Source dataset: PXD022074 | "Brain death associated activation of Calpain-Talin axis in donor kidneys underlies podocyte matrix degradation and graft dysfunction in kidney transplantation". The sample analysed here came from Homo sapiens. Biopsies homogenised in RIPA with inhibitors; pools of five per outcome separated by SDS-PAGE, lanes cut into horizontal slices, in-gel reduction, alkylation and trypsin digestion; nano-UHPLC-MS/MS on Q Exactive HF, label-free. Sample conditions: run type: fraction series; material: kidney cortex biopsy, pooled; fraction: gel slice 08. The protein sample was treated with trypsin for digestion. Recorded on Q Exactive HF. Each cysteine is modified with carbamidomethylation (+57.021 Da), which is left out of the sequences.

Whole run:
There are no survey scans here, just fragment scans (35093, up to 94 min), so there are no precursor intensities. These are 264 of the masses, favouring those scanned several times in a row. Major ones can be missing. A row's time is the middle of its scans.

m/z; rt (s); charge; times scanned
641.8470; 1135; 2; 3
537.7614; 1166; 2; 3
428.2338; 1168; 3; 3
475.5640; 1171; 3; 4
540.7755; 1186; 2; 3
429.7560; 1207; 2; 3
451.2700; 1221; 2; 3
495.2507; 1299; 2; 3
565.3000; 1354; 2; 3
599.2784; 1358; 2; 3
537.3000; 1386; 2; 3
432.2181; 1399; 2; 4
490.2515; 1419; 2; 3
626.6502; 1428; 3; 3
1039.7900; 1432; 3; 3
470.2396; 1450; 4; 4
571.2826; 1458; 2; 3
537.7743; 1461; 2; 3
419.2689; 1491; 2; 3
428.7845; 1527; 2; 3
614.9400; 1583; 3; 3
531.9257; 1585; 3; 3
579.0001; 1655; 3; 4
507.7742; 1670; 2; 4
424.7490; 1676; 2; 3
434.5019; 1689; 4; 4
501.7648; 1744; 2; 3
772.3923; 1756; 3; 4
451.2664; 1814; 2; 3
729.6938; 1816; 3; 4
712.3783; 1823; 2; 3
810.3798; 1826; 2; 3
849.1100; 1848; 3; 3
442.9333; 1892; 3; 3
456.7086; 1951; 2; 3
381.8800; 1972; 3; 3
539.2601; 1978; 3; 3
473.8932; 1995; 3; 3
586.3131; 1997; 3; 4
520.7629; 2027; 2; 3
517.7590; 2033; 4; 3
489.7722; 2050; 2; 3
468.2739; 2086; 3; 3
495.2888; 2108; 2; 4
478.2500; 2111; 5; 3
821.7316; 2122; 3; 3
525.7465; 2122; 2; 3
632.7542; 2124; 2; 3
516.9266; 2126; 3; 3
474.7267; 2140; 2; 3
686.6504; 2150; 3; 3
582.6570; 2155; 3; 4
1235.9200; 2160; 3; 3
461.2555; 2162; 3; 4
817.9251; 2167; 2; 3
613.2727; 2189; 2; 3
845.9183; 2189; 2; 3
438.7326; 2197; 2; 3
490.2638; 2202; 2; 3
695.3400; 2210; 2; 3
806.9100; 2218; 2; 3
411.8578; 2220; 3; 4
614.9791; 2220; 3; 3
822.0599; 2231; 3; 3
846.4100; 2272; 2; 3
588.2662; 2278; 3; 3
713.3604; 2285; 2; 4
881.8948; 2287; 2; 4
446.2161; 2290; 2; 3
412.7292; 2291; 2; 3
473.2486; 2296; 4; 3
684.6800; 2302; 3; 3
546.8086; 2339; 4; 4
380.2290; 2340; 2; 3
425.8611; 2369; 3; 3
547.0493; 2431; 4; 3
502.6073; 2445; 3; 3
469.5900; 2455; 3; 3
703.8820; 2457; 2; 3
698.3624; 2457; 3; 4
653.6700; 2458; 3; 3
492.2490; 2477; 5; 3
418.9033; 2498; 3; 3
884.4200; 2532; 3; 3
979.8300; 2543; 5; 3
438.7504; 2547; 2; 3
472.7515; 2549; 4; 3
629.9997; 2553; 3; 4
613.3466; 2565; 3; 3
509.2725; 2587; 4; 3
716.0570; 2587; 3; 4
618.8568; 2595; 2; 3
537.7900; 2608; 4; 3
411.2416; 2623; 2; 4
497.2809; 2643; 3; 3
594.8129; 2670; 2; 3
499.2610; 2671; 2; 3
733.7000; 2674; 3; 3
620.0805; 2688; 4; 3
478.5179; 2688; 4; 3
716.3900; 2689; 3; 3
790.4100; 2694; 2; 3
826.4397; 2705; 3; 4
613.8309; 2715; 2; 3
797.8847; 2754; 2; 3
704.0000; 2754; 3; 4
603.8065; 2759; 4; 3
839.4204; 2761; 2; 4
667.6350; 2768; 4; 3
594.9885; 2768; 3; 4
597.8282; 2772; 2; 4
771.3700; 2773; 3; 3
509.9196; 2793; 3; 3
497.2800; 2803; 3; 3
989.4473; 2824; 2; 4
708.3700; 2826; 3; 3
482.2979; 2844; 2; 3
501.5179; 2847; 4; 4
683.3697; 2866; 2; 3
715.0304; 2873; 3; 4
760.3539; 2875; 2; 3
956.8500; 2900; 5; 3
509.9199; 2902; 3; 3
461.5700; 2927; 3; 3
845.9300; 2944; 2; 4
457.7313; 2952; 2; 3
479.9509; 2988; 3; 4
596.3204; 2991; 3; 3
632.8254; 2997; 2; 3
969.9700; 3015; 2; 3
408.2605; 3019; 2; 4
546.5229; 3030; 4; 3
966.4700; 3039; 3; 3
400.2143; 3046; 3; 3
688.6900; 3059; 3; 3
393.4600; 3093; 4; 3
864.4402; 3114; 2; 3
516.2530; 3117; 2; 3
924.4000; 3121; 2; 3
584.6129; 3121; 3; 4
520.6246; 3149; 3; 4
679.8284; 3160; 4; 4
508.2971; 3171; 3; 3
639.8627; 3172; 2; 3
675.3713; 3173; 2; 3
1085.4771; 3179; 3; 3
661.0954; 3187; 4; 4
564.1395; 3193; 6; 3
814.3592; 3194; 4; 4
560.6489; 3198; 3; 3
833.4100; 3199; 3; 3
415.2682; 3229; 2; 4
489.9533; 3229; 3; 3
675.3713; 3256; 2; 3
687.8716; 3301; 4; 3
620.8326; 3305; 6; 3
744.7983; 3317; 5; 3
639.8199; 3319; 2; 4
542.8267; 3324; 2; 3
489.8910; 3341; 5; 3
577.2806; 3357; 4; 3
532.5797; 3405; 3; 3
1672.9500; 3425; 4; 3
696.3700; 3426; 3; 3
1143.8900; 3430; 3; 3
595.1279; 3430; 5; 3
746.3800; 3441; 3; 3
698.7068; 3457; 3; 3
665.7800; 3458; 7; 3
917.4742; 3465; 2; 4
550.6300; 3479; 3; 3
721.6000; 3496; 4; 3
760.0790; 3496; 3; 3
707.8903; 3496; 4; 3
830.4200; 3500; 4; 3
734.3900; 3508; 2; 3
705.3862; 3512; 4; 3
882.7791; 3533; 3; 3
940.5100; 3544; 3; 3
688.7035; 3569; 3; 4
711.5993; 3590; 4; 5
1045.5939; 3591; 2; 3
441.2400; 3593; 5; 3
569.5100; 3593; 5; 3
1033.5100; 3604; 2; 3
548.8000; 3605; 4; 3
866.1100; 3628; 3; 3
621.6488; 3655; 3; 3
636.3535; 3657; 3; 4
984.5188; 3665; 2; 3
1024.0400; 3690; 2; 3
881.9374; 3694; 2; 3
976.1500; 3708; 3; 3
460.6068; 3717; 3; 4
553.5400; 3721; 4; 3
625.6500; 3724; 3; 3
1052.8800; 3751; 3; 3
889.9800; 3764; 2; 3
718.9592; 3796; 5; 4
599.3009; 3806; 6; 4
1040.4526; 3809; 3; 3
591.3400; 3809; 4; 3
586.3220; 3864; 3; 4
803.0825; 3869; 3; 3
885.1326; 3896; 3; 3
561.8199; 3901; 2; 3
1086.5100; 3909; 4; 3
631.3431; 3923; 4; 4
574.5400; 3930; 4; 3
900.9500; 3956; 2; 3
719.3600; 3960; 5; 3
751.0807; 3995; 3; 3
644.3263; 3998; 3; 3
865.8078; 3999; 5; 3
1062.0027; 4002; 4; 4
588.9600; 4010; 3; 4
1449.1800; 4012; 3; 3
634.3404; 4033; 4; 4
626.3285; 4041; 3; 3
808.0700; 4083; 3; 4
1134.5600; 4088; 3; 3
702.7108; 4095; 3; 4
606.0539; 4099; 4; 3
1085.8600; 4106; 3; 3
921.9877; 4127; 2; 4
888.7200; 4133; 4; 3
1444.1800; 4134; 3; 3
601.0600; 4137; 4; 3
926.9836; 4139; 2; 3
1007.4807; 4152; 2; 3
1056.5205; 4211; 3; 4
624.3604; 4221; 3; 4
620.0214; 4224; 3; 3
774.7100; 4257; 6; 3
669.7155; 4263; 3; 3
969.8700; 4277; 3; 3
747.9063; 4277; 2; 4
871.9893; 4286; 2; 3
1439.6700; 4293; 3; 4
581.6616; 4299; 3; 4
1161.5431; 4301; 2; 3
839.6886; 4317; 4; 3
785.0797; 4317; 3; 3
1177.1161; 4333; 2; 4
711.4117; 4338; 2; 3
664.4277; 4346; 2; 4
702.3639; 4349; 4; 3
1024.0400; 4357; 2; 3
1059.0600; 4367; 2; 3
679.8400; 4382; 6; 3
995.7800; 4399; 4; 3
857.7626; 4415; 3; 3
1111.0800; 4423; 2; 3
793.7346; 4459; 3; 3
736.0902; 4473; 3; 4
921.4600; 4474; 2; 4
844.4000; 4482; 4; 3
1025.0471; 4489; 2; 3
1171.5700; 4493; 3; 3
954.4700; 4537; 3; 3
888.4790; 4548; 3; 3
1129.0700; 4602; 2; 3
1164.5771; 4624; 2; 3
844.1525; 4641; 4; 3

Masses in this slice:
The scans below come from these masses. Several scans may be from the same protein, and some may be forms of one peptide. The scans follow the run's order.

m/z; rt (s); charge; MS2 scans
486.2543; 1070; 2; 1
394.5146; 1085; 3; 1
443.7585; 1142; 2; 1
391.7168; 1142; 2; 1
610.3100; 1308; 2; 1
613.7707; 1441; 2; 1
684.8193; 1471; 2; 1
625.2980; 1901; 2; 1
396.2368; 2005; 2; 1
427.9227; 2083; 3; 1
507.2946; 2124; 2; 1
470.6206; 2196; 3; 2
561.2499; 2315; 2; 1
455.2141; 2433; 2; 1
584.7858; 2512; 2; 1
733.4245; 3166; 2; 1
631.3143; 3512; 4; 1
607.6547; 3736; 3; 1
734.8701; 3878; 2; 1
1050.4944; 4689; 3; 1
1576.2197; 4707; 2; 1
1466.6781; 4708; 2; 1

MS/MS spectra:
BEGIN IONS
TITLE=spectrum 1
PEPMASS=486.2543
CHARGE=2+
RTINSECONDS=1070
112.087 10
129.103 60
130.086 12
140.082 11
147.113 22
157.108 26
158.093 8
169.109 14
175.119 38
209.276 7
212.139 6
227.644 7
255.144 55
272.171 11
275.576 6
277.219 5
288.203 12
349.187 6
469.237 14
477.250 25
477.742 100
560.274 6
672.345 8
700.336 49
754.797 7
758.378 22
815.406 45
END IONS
Best match: RGPTSSNPR (prob. 99%)
Protein: DNA mismatch repair protein Mlh1 (MLH1, P40692)
Marked peaks: precursor-NH3 2+ at 477.74 | y2-NH3 at 255.14 | b7 at 700.34 | y8 at 815.41 | y1 at 175.12 | y1-H2O at 157.11 | precursor-H2O 2+ at 477.25 | y7 at 758.38 | y2 at 272.17 | R-NH3 immonium at 112.09 | y1-NH3 at 158.09 | a7 at 672.35 | y5 at 560.27

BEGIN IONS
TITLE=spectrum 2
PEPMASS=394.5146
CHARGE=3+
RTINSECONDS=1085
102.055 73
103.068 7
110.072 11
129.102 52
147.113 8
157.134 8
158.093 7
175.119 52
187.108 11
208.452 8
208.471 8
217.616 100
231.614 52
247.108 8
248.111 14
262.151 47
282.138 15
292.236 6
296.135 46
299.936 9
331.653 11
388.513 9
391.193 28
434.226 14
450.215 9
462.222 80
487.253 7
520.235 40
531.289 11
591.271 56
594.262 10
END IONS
Best match: (pyro)-QRGHEAEESR (prob. 99%)
Protein: Oxysterol-binding protein 1 (OSBP, P22059)
Marked peaks: b4 at 462.22 | E immonium at 102.06 | precursor 2+ at 591.27 | y1 at 175.12 | b4 2+ at 231.61 | y2 at 262.15 | b5 2+ at 296.14 | y4 at 520.24 | y3 at 391.19 | a4 at 434.23 | b6 2+ at 331.65 | H immonium at 110.07 | precursor-H2O 3+ at 388.51 | y1-NH3 at 158.09

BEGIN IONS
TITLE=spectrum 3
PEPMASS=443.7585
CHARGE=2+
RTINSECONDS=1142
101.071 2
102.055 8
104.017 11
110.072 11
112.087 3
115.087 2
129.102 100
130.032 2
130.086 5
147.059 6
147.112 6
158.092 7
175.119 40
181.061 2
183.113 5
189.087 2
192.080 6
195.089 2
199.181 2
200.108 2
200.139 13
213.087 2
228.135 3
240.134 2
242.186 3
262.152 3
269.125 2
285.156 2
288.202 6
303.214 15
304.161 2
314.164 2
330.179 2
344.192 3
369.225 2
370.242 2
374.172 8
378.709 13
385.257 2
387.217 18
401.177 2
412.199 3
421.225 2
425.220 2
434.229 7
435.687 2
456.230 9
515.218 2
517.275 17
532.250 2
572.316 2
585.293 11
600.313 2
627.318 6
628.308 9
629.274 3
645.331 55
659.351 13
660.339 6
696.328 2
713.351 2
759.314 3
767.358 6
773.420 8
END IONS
Best match: IKQVNER (prob. 95%)
Protein: Oxysterol-binding protein 1 (OSBP, P22059)
Marked peaks: y5 at 645.33 | y1 at 175.12 | y6 2+ at 387.22 | y4 at 517.28 | y5-NH3 at 628.31 | E immonium at 102.06 | y6 at 773.42 | y1-NH3 at 158.09 | y5-H2O at 627.32 | R-NH3 immonium at 112.09 | b2 at 242.19 | y3-NH3 at 401.18 | Q immonium at 101.07 | y2 at 304.16 | b3 at 370.24 | y5-H2O 2+ at 314.16

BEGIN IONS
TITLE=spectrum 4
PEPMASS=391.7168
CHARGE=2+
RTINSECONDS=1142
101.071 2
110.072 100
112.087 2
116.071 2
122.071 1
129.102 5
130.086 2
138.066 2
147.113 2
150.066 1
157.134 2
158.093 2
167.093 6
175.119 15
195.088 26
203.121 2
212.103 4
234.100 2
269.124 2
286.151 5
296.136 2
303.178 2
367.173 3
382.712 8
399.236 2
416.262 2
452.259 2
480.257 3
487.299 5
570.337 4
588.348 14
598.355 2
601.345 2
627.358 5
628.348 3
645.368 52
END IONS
Best match: HGTALQR (prob. 99%)
Protein: Oxysterol-binding protein 1 (OSBP, P22059)
Marked peaks: H immonium at 110.07 | y6 at 645.37 | b2 at 195.09 | y1 at 175.12 | y5 at 588.35 | precursor-H2O 2+ at 382.71 | a2 at 167.09 | y2-NH3 at 286.15 | y4 at 487.30 | y6-H2O at 627.36 | y5-H2O at 570.34 | y6-NH3 at 628.35 | b4 at 367.17 | b5 at 480.26 | y1-NH3 at 158.09 | y3-NH3 at 399.24 | y3 at 416.26 | y2 at 303.18 | b3 at 296.14 | Q immonium at 101.07 | R-NH3 immonium at 112.09 | a5 at 452.26

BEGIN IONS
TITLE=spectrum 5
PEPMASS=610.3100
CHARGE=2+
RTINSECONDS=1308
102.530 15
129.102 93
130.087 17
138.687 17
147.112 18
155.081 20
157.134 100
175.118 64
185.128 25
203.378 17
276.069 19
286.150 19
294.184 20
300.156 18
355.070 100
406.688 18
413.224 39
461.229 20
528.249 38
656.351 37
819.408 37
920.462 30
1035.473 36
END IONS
Best match: ALDTYKDTHR (prob. 99%)
Protein: Intraflagellar transport protein 88 homolog (IFT88, Q13099)
Marked peaks: a2 at 157.13 | y1 at 175.12 | y3 at 413.22 | y4 at 528.25 | y6 at 819.41 | y5 at 656.35 | y8 at 1035.47 | y7 at 920.46 | b2 at 185.13 | b3 at 300.16

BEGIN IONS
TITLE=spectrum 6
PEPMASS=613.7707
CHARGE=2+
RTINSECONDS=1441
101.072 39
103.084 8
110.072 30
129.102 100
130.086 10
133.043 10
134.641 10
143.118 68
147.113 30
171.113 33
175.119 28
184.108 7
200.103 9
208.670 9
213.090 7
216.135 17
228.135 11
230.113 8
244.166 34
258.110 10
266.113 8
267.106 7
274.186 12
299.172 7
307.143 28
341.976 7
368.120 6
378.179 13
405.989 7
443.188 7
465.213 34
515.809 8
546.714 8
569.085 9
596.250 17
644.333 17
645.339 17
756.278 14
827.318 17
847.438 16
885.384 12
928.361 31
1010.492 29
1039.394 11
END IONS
Best match: VAQTACMSACK (prob. 99%)
Protein: Exocyst complex component 6B (EXOC6B, Q9Y2D4)
Marked peaks: y1-H2O at 129.10 | a2 at 143.12 | Q immonium at 101.07 | y4 at 465.21 | b2 at 171.11 | y8 at 928.36 | y1 at 147.11 | y2 at 307.14 | y5 at 596.25 | y7 at 827.32 | y6 at 756.28 | y3 at 378.18 | y9-NH3 at 1039.39 | C(cam) immonium at 133.04 | y1-NH3 at 130.09 | b3 at 299.17

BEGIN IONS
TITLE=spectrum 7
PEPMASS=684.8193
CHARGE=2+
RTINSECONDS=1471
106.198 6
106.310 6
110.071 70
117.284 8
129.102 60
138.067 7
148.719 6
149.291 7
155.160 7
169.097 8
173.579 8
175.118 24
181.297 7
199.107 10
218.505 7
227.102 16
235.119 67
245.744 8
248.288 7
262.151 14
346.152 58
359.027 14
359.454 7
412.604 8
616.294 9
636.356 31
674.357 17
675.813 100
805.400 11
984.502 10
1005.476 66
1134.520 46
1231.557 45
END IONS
Best match: HPEAEMAQNSVR (prob. 99%)
Protein: Junction plakoglobin (JUP, P14923)
Marked peaks: precursor-H2O 2+ at 675.81 | H immonium at 110.07 | b2 at 235.12 | y9 at 1005.48 | b3-H2O at 346.15 | y10 at 1134.52 | y1 at 175.12 | y6 at 674.36 | internal PE at 227.10 | y7 at 805.40 | internal PE-CO at 199.11 | y11 2+ at 616.29

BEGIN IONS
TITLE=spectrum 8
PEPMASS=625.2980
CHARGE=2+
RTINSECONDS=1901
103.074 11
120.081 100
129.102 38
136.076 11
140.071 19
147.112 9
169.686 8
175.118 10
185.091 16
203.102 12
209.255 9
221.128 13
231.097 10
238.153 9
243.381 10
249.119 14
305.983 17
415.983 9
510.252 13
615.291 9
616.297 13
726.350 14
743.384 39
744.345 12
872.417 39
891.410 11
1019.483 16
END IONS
Best match: ETFENYYRK (prob. 98%)
Protein: Exocyst complex component 6B (EXOC6B, Q9Y2D4) (or a close relative)
Marked peaks: F immonium at 120.08 | y5 at 743.38 | y6 at 872.42 | y1-H2O at 129.10 | y7 at 1019.48 | y5-NH3 at 726.35 | y7 2+ at 510.25 | precursor-H2O 2+ at 616.30 | a2 at 203.10 | Y immonium at 136.08 | b2 at 231.10 | y1 at 147.11

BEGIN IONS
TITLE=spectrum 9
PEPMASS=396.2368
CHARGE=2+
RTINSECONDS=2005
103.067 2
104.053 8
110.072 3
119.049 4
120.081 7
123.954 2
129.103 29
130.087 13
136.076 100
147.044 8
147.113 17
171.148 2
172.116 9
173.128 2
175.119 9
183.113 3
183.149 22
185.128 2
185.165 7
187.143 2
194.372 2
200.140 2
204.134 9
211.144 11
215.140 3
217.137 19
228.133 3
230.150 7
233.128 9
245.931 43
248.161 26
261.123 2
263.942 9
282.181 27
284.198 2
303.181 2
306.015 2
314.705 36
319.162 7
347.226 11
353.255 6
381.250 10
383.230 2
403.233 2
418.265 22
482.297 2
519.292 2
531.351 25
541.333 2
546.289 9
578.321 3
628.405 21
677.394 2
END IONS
Best match: YPLAVTK (prob. 99%)
Protein: Diamine oxidase [copper-containing] (AOC1, P19801)
Marked peaks: Y immonium at 136.08 | y6 2+ at 314.71 | y1-H2O at 129.10 | internal PLA at 282.18 | y2 at 248.16 | y5 at 531.35 | y4 at 418.27 | internal PL-CO at 183.15 | y6 at 628.41 | y1 at 147.11 | y1-NH3 at 130.09 | internal PL at 211.14 | y3 at 347.23 | internal PLAV at 381.25 | a2 at 233.13 | y2-H2O at 230.15 | b2 at 261.12 | internal LA at 185.13 | internal PLAVT at 482.30 | internal LAV at 284.20

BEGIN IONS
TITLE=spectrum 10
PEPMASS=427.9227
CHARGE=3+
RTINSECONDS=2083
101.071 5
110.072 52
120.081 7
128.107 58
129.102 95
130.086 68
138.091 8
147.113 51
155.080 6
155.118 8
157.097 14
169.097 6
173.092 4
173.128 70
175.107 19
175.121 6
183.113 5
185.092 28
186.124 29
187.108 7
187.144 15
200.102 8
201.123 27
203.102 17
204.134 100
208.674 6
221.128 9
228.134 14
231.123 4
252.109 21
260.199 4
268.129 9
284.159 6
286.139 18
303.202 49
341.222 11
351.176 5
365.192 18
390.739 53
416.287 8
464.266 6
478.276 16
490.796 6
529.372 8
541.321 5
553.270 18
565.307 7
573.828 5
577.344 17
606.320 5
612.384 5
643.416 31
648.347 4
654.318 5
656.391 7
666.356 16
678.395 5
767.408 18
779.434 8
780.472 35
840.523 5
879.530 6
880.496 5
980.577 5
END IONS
Best match: VTTTVHNIIVGK (prob. 99%)
Protein: Oxysterol-binding protein 1 (OSBP, P22059)
Marked peaks: y2 at 204.13 | y1-H2O at 129.10 | a2 at 173.13 | y1-NH3 at 130.09 | y7 2+ at 390.74 | H immonium at 110.07 | y1 at 147.11 | y3 at 303.20 | y7 at 780.47 | y6 at 643.42 | y2-H2O at 186.12 | internal TT-H2O at 185.09 | b2 at 201.12 | internal HN at 252.11 | internal TT-CO at 175.11 | internal HNI at 365.19 | internal TT at 203.10 | internal HNII at 478.28 | internal VG at 157.10 | internal NI at 228.13 | y4 at 416.29 | y5 at 529.37 | y2-NH3 at 187.11 | b3-H2O at 284.16 | y9 2+ at 490.80 | y8 at 879.53 | b2-H2O at 183.11 | y10 2+ at 541.32 | y9 at 980.58 | internal VHN at 351.18

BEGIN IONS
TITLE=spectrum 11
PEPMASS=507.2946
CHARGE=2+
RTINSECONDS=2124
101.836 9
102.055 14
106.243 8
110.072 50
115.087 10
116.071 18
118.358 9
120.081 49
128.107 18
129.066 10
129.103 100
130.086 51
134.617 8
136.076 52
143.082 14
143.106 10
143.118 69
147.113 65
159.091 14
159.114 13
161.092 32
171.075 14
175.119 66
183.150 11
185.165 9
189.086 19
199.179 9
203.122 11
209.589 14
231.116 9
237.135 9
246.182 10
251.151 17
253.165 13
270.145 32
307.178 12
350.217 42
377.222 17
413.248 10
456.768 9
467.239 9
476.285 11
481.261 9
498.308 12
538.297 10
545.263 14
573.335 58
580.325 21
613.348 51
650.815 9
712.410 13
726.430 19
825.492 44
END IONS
Best match: TSVLHVMVK (prob. 99%)
Protein: Pyruvate dehydrogenase phosphatase regulatory subunit, mitochondrial (PDPR, Q8NCN5)
Marked peaks: y1-H2O at 129.10 | y1 at 147.11 | y5 at 613.35 | y1-NH3 at 130.09 | H immonium at 110.07 | y7 at 825.49 | internal VLH at 350.22 | a2 at 161.09 | b3-H2O at 270.15 | b2 at 189.09 | y6 at 726.43 | y3 at 377.22 | b2-H2O at 171.08 | y5 2+ at 307.18 | y4 at 476.29 | b5 at 538.30 | y7 2+ at 413.25 | y2 at 246.18 | internal LHVM at 481.26 | internal HVMV at 467.24 | y8 2+ at 456.77

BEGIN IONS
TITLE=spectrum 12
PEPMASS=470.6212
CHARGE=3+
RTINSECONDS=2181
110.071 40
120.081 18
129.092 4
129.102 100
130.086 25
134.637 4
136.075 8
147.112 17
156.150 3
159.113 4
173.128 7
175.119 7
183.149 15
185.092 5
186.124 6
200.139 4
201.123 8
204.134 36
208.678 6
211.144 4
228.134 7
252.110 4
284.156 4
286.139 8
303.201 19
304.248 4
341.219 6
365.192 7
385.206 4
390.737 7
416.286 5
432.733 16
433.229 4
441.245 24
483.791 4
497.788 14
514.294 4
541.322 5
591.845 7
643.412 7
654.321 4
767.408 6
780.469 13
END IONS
Against scan 10, the neutral mass is about 128.10 Da heavier. The peaks in common include scan 10's y1, y2, y3, y4, y6, y7, y7 2+ and y10 2+.
Best match: KVTTTVHNIIVGK (prob. 99%)
Protein: Oxysterol-binding protein 1 (OSBP, P22059)
Marked peaks: y1-H2O at 129.10 | H immonium at 110.07 | y2 at 204.13 | y1-NH3 at 130.09 | b8 2+ at 441.25 | y3 at 303.20 | y1 at 147.11 | b8-NH3 2+ at 432.73 | b9 2+ at 497.79 | y7 at 780.47 | internal VT at 201.12 | internal VT-CO at 173.13 | y6 at 643.41 | y11 2+ at 591.85 | internal HNI at 365.19 | y7 2+ at 390.74 | internal NI at 228.13 | internal NII at 341.22 | y2-H2O at 186.12 | y10 2+ at 541.32 | y4 at 416.29 | b2-NH3 at 211.14 | internal HN at 252.11 | internal NI-CO at 200.14

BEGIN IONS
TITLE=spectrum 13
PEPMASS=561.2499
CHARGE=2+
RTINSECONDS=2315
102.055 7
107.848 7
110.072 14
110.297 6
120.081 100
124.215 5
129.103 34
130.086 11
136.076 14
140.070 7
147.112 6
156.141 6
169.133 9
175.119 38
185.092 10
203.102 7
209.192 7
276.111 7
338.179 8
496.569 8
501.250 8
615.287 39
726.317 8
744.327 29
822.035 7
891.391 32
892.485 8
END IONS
Relative to scan 8, this peptide measures about 128.10 Da lighter. Moved by the same mass: scan 8's y5 to 615.29 (y4 here), y6 to 744.33 (y5 here), y7 to 891.39 (y6 here).
Best match: ETFENYYR (prob. 99%)
Protein: Exocyst complex component 6B (EXOC6B, Q9Y2D4) (or a close relative)
Marked peaks: F immonium at 120.08 | y4 at 615.29 | y1 at 175.12 | y6 at 891.39 | y5 at 744.33 | Y immonium at 136.08 | y5-H2O at 726.32 | y2 at 338.18 | y3 at 501.25 | a2 at 203.10 | a1 at 102.06

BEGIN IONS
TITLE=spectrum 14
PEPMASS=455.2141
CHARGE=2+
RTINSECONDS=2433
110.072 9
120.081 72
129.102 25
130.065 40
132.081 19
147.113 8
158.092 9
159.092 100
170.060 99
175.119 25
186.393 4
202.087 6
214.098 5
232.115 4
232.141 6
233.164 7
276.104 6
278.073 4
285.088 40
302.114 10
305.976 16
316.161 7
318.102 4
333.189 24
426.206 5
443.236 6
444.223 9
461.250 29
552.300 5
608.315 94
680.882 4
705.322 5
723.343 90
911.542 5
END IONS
Best match: WDFQTGR (prob. 99%)
Protein: Pyruvate dehydrogenase phosphatase regulatory subunit, mitochondrial (PDPR, Q8NCN5) (or a close relative)
Marked peaks: W immonium at 159.09 | y5 at 608.32 | y6 at 723.34 | F immonium at 120.08 | y4 at 461.25 | y1 at 175.12 | y3 at 333.19 | b2 at 302.11 | y4-NH3 at 444.22 | y1-NH3 at 158.09 | y3-NH3 at 316.16 | y4-H2O at 443.24 | y2 at 232.14

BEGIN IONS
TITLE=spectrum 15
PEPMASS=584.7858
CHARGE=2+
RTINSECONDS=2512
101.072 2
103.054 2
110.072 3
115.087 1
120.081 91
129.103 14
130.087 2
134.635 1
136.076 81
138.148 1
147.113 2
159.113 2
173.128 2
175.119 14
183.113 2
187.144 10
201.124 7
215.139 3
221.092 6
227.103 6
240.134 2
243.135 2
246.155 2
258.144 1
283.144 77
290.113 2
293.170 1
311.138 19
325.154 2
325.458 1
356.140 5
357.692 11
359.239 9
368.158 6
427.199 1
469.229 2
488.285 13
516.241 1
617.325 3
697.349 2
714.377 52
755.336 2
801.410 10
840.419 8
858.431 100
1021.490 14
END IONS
Best match: FYGSPEELAR (prob. 99%)
Protein: Diamine oxidase [copper-containing] (AOC1, P19801)
Marked peaks: y8 at 858.43 | F immonium at 120.08 | Y immonium at 136.08 | a2 at 283.14 | y6 at 714.38 | b2 at 311.14 | y9 at 1021.49 | y1 at 175.12 | y4 at 488.29 | y6 2+ at 357.69 | y7 at 801.41 | y3 at 359.24 | y8-H2O at 840.42 | b3 at 368.16 | internal PE at 227.10 | internal YG at 221.09 | y5 at 617.33 | internal EL-CO at 215.14 | y6-NH3 at 697.35 | y2 at 246.16 | internal PEEL at 469.23 | internal EL at 243.14

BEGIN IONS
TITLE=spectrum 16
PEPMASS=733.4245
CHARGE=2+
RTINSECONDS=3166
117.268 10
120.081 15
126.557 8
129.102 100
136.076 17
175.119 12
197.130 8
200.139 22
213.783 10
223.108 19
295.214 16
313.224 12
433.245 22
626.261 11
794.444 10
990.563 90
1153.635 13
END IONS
Best match: AKLYPVASLFTQK (prob. 90%)
Protein: Pyruvate dehydrogenase phosphatase regulatory subunit, mitochondrial (PDPR, Q8NCN5)
Marked peaks: y1-H2O at 129.10 | y9 at 990.56 | b2 at 200.14 | Y immonium at 136.08 | b3-H2O at 295.21 | F immonium at 120.08 | y10 at 1153.64 | b3 at 313.22 | y7 at 794.44 | internal PV at 197.13

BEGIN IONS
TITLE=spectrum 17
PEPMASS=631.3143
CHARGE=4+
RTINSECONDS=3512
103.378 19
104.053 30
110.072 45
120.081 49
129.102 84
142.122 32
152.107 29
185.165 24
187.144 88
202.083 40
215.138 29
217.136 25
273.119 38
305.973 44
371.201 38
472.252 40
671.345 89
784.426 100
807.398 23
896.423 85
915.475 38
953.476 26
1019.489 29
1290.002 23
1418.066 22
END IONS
Best match: ITSNAMINACRDFLMLAQTHSK (prob. 90%)
Protein: Oxysterol-binding protein 1 (OSBP, P22059)
Marked peaks: y7 at 784.43 | y6 at 671.35 | a2 at 187.14 | y15 2+ at 896.42 | y1-H2O at 129.10 | F immonium at 120.08 | H immonium at 110.07 | internal SN at 202.08 | y4 at 472.25 | y3 at 371.20 | y8 at 915.48 | internal SNA at 273.12 | M immonium at 104.05 | b2 at 215.14

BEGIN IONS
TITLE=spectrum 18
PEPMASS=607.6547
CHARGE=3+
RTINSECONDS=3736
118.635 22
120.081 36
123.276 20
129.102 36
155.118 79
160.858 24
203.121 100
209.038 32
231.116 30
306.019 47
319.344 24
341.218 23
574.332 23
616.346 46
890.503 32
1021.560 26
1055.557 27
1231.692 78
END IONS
Best match: VMEVMPLMYDLKVPR (prob. 90%)
Protein: Pyruvate dehydrogenase phosphatase regulatory subunit, mitochondrial (PDPR, Q8NCN5)
Marked peaks: a2 at 203.12 | y10 at 1231.69 | y10 2+ at 616.35 | y7 at 890.50 | b2 at 231.12 | y8 at 1021.56

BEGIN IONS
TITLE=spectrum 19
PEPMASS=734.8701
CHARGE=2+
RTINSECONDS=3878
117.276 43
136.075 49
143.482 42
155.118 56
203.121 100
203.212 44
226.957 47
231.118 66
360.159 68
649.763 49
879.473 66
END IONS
Best match: VMEVMPLMYDLK (prob. 90%)
Protein: Pyruvate dehydrogenase phosphatase regulatory subunit, mitochondrial (PDPR, Q8NCN5)
Marked peaks: a2 at 203.12 | b3 at 360.16 | b2 at 231.12 | y7 at 879.47 | Y immonium at 136.08

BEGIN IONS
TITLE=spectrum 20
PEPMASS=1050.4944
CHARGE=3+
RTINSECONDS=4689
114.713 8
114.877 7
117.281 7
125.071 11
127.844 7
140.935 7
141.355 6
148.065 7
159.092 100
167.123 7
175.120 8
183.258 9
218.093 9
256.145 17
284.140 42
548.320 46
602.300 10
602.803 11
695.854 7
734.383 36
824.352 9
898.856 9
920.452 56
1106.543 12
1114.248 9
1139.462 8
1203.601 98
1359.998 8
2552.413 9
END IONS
Best match: LTM(ox)FILDDHDSDLDLWPWWGEPIYR (prob. 90%)
Protein: Pyruvate dehydrogenase phosphatase regulatory subunit, mitochondrial (PDPR, Q8NCN5)
Marked peaks: W immonium at 159.09 | y9 at 1203.60 | y7 at 920.45 | y4 at 548.32 | internal WP at 284.14 | y6 at 734.38 | internal WP-CO at 256.15 | y8 at 1106.54 | y9 2+ M+1 at 602.80 | y9 2+ at 602.30 | b14 2+ at 824.35 | y1 at 175.12

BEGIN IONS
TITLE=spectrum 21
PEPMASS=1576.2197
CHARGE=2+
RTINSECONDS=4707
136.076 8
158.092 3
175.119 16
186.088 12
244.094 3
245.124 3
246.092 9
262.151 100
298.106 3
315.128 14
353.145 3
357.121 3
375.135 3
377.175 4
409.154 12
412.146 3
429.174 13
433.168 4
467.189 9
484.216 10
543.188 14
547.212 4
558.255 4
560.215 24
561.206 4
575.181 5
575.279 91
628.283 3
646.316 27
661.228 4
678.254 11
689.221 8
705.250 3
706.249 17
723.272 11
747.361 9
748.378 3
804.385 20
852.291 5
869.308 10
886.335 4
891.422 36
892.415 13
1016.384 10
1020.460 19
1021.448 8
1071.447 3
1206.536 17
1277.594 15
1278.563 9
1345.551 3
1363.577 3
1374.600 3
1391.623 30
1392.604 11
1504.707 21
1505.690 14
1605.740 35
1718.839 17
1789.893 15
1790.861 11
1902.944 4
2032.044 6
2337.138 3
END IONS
Best match: NAENMYYFSELALTLNAWESGTAPTDSR (prob. 99%)
Protein: Oxysterol-binding protein 1 (OSBP, P22059)
Marked peaks: y2 at 262.15 | y5 at 575.28 | y9 at 891.42 | y15 at 1605.74 | y13 at 1391.62 | y6 at 646.32 | b5 at 560.22 | y14 at 1504.71 | y8 at 804.39 | y10 at 1020.46 | y16 at 1718.84 | y11 at 1206.54 | b6-NH3 at 706.25 | y1 at 175.12 | y17 at 1789.89 | y12 at 1277.59 | b5-NH3 at 543.19 | b3 at 315.13 | b4 at 429.17 | internal NMY at 409.15 | b2 at 186.09 | b6 at 723.27 | b7-NH3 at 869.31 | b8-NH3 at 1016.38 | internal NM at 246.09 | y7 at 747.36 | Y immonium at 136.08 | b7 at 886.34 | y5-NH3 at 558.26 | y18 at 1902.94 | y3 at 377.18 | internal ENM at 375.14 | internal EN at 244.09 | internal ENM-H2O at 357.12 | y2-NH3 at 245.12 | a2 at 158.09 | y13-NH3 at 1374.60 | b3-NH3 at 298.11 | b11-NH3 at 1345.55 | b4-NH3 at 412.15

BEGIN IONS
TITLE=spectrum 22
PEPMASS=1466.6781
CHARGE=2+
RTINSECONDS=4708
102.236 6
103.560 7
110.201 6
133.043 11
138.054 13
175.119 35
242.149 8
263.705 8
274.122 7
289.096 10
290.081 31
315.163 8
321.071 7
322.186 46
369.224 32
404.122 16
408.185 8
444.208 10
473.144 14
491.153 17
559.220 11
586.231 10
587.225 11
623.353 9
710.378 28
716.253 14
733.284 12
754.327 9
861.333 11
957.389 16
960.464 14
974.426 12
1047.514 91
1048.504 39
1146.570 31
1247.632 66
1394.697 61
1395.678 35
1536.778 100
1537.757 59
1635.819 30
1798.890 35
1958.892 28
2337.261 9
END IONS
Best match: CENSLEQLCYVAAFTVSSYSTTVFR (prob. 99%)
Protein: Oxysterol-binding protein 1 (OSBP, P22059)
Marked peaks: y14 at 1536.78 | y9 at 1047.51 | y11 at 1247.63 | y12 at 1394.70 | y2 at 322.19 | y1 at 175.12 | y16 at 1798.89 | y10 at 1146.57 | b2 at 290.08 | y15 at 1635.82 | y6 at 710.38 | b4 at 491.15 | b8-NH3 at 957.39 | b3 at 404.12 | b6-NH3 at 716.25 | b4-H2O at 473.14 | y8 at 960.46 | b8 at 974.43 | b6 at 733.28 | b7 at 861.33 | a1 at 133.04 | b5-NH3 at 587.23 | internal ENSL at 444.21 | b5-H2O at 586.23 | y5 at 623.35 | internal QL at 242.15 | internal LC at 274.12

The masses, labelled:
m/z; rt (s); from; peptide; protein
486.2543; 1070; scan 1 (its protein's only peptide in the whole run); RGPTSSNPR; MLH1 (rests on one peptide)
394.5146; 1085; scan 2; (pyro)-QRGHEAEESR; OSBP
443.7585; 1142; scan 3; IKQVNER; OSBP
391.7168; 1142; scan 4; HGTALQR; OSBP
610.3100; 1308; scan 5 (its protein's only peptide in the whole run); ALDTYKDTHR; IFT88 (rests on one peptide)
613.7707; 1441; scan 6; VAQTACMSACK; EXOC6B
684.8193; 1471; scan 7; HPEAEMAQNSVR; JUP
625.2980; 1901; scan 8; ETFENYYRK; EXOC6B (or a close relative)
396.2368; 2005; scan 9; YPLAVTK; AOC1
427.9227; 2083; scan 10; VTTTVHNIIVGK; OSBP
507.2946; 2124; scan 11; TSVLHVMVK; PDPR
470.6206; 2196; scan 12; KVTTTVHNIIVGK; OSBP
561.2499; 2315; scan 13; ETFENYYR; EXOC6B (or a close relative)
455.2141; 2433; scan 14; WDFQTGR; PDPR (or a close relative)
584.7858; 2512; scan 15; FYGSPEELAR; AOC1
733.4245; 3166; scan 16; AKLYPVASLFTQK; PDPR
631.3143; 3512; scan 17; ITSNAMINACRDFLMLAQTHSK; OSBP
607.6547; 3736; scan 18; VMEVMPLMYDLKVPR; PDPR
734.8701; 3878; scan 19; VMEVMPLMYDLK; PDPR
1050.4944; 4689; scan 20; LTM(ox)FILDDHDSDLDLWPWWGEPIYR; PDPR
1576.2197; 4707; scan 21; NAENMYYFSELALTLNAWESGTAPTDSR; OSBP
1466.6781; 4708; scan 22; CENSLEQLCYVAAFTVSSYSTTVFR; OSBP

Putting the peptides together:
- Scans 2, 3, 4, 10, 12, 17, 21 and 22: 8 peptides of Oxysterol-binding protein 1 (OSBP, P22059). These scans cover residues 231-237, 255-261, 267-288, 466-490, 577-589, 668-677 and 689-716 of its 807 residues.
- Scans 6, 8 and 13: 3 peptides of Exocyst complex component 6B (EXOC6B, Q9Y2D4). These scans cover residues 309-317 and 663-673 of its 811 residues. 2 of the peptides could also come from a close relative.
- Scans 9 and 15: 2 peptides of Diamine oxidase [copper-containing] (AOC1, P19801). These scans cover residues 242-251 and 620-626 of its 751 residues.
- Scans 11, 14, 16, 18, 19 and 20: 6 peptides of Pyruvate dehydrogenase phosphatase regulatory subunit, mitochondrial (PDPR, Q8NCN5). These scans cover residues 210-218, 434-455, 767-791 and 853-865 of its 879 residues. 1 of the peptides could also come from a close relative.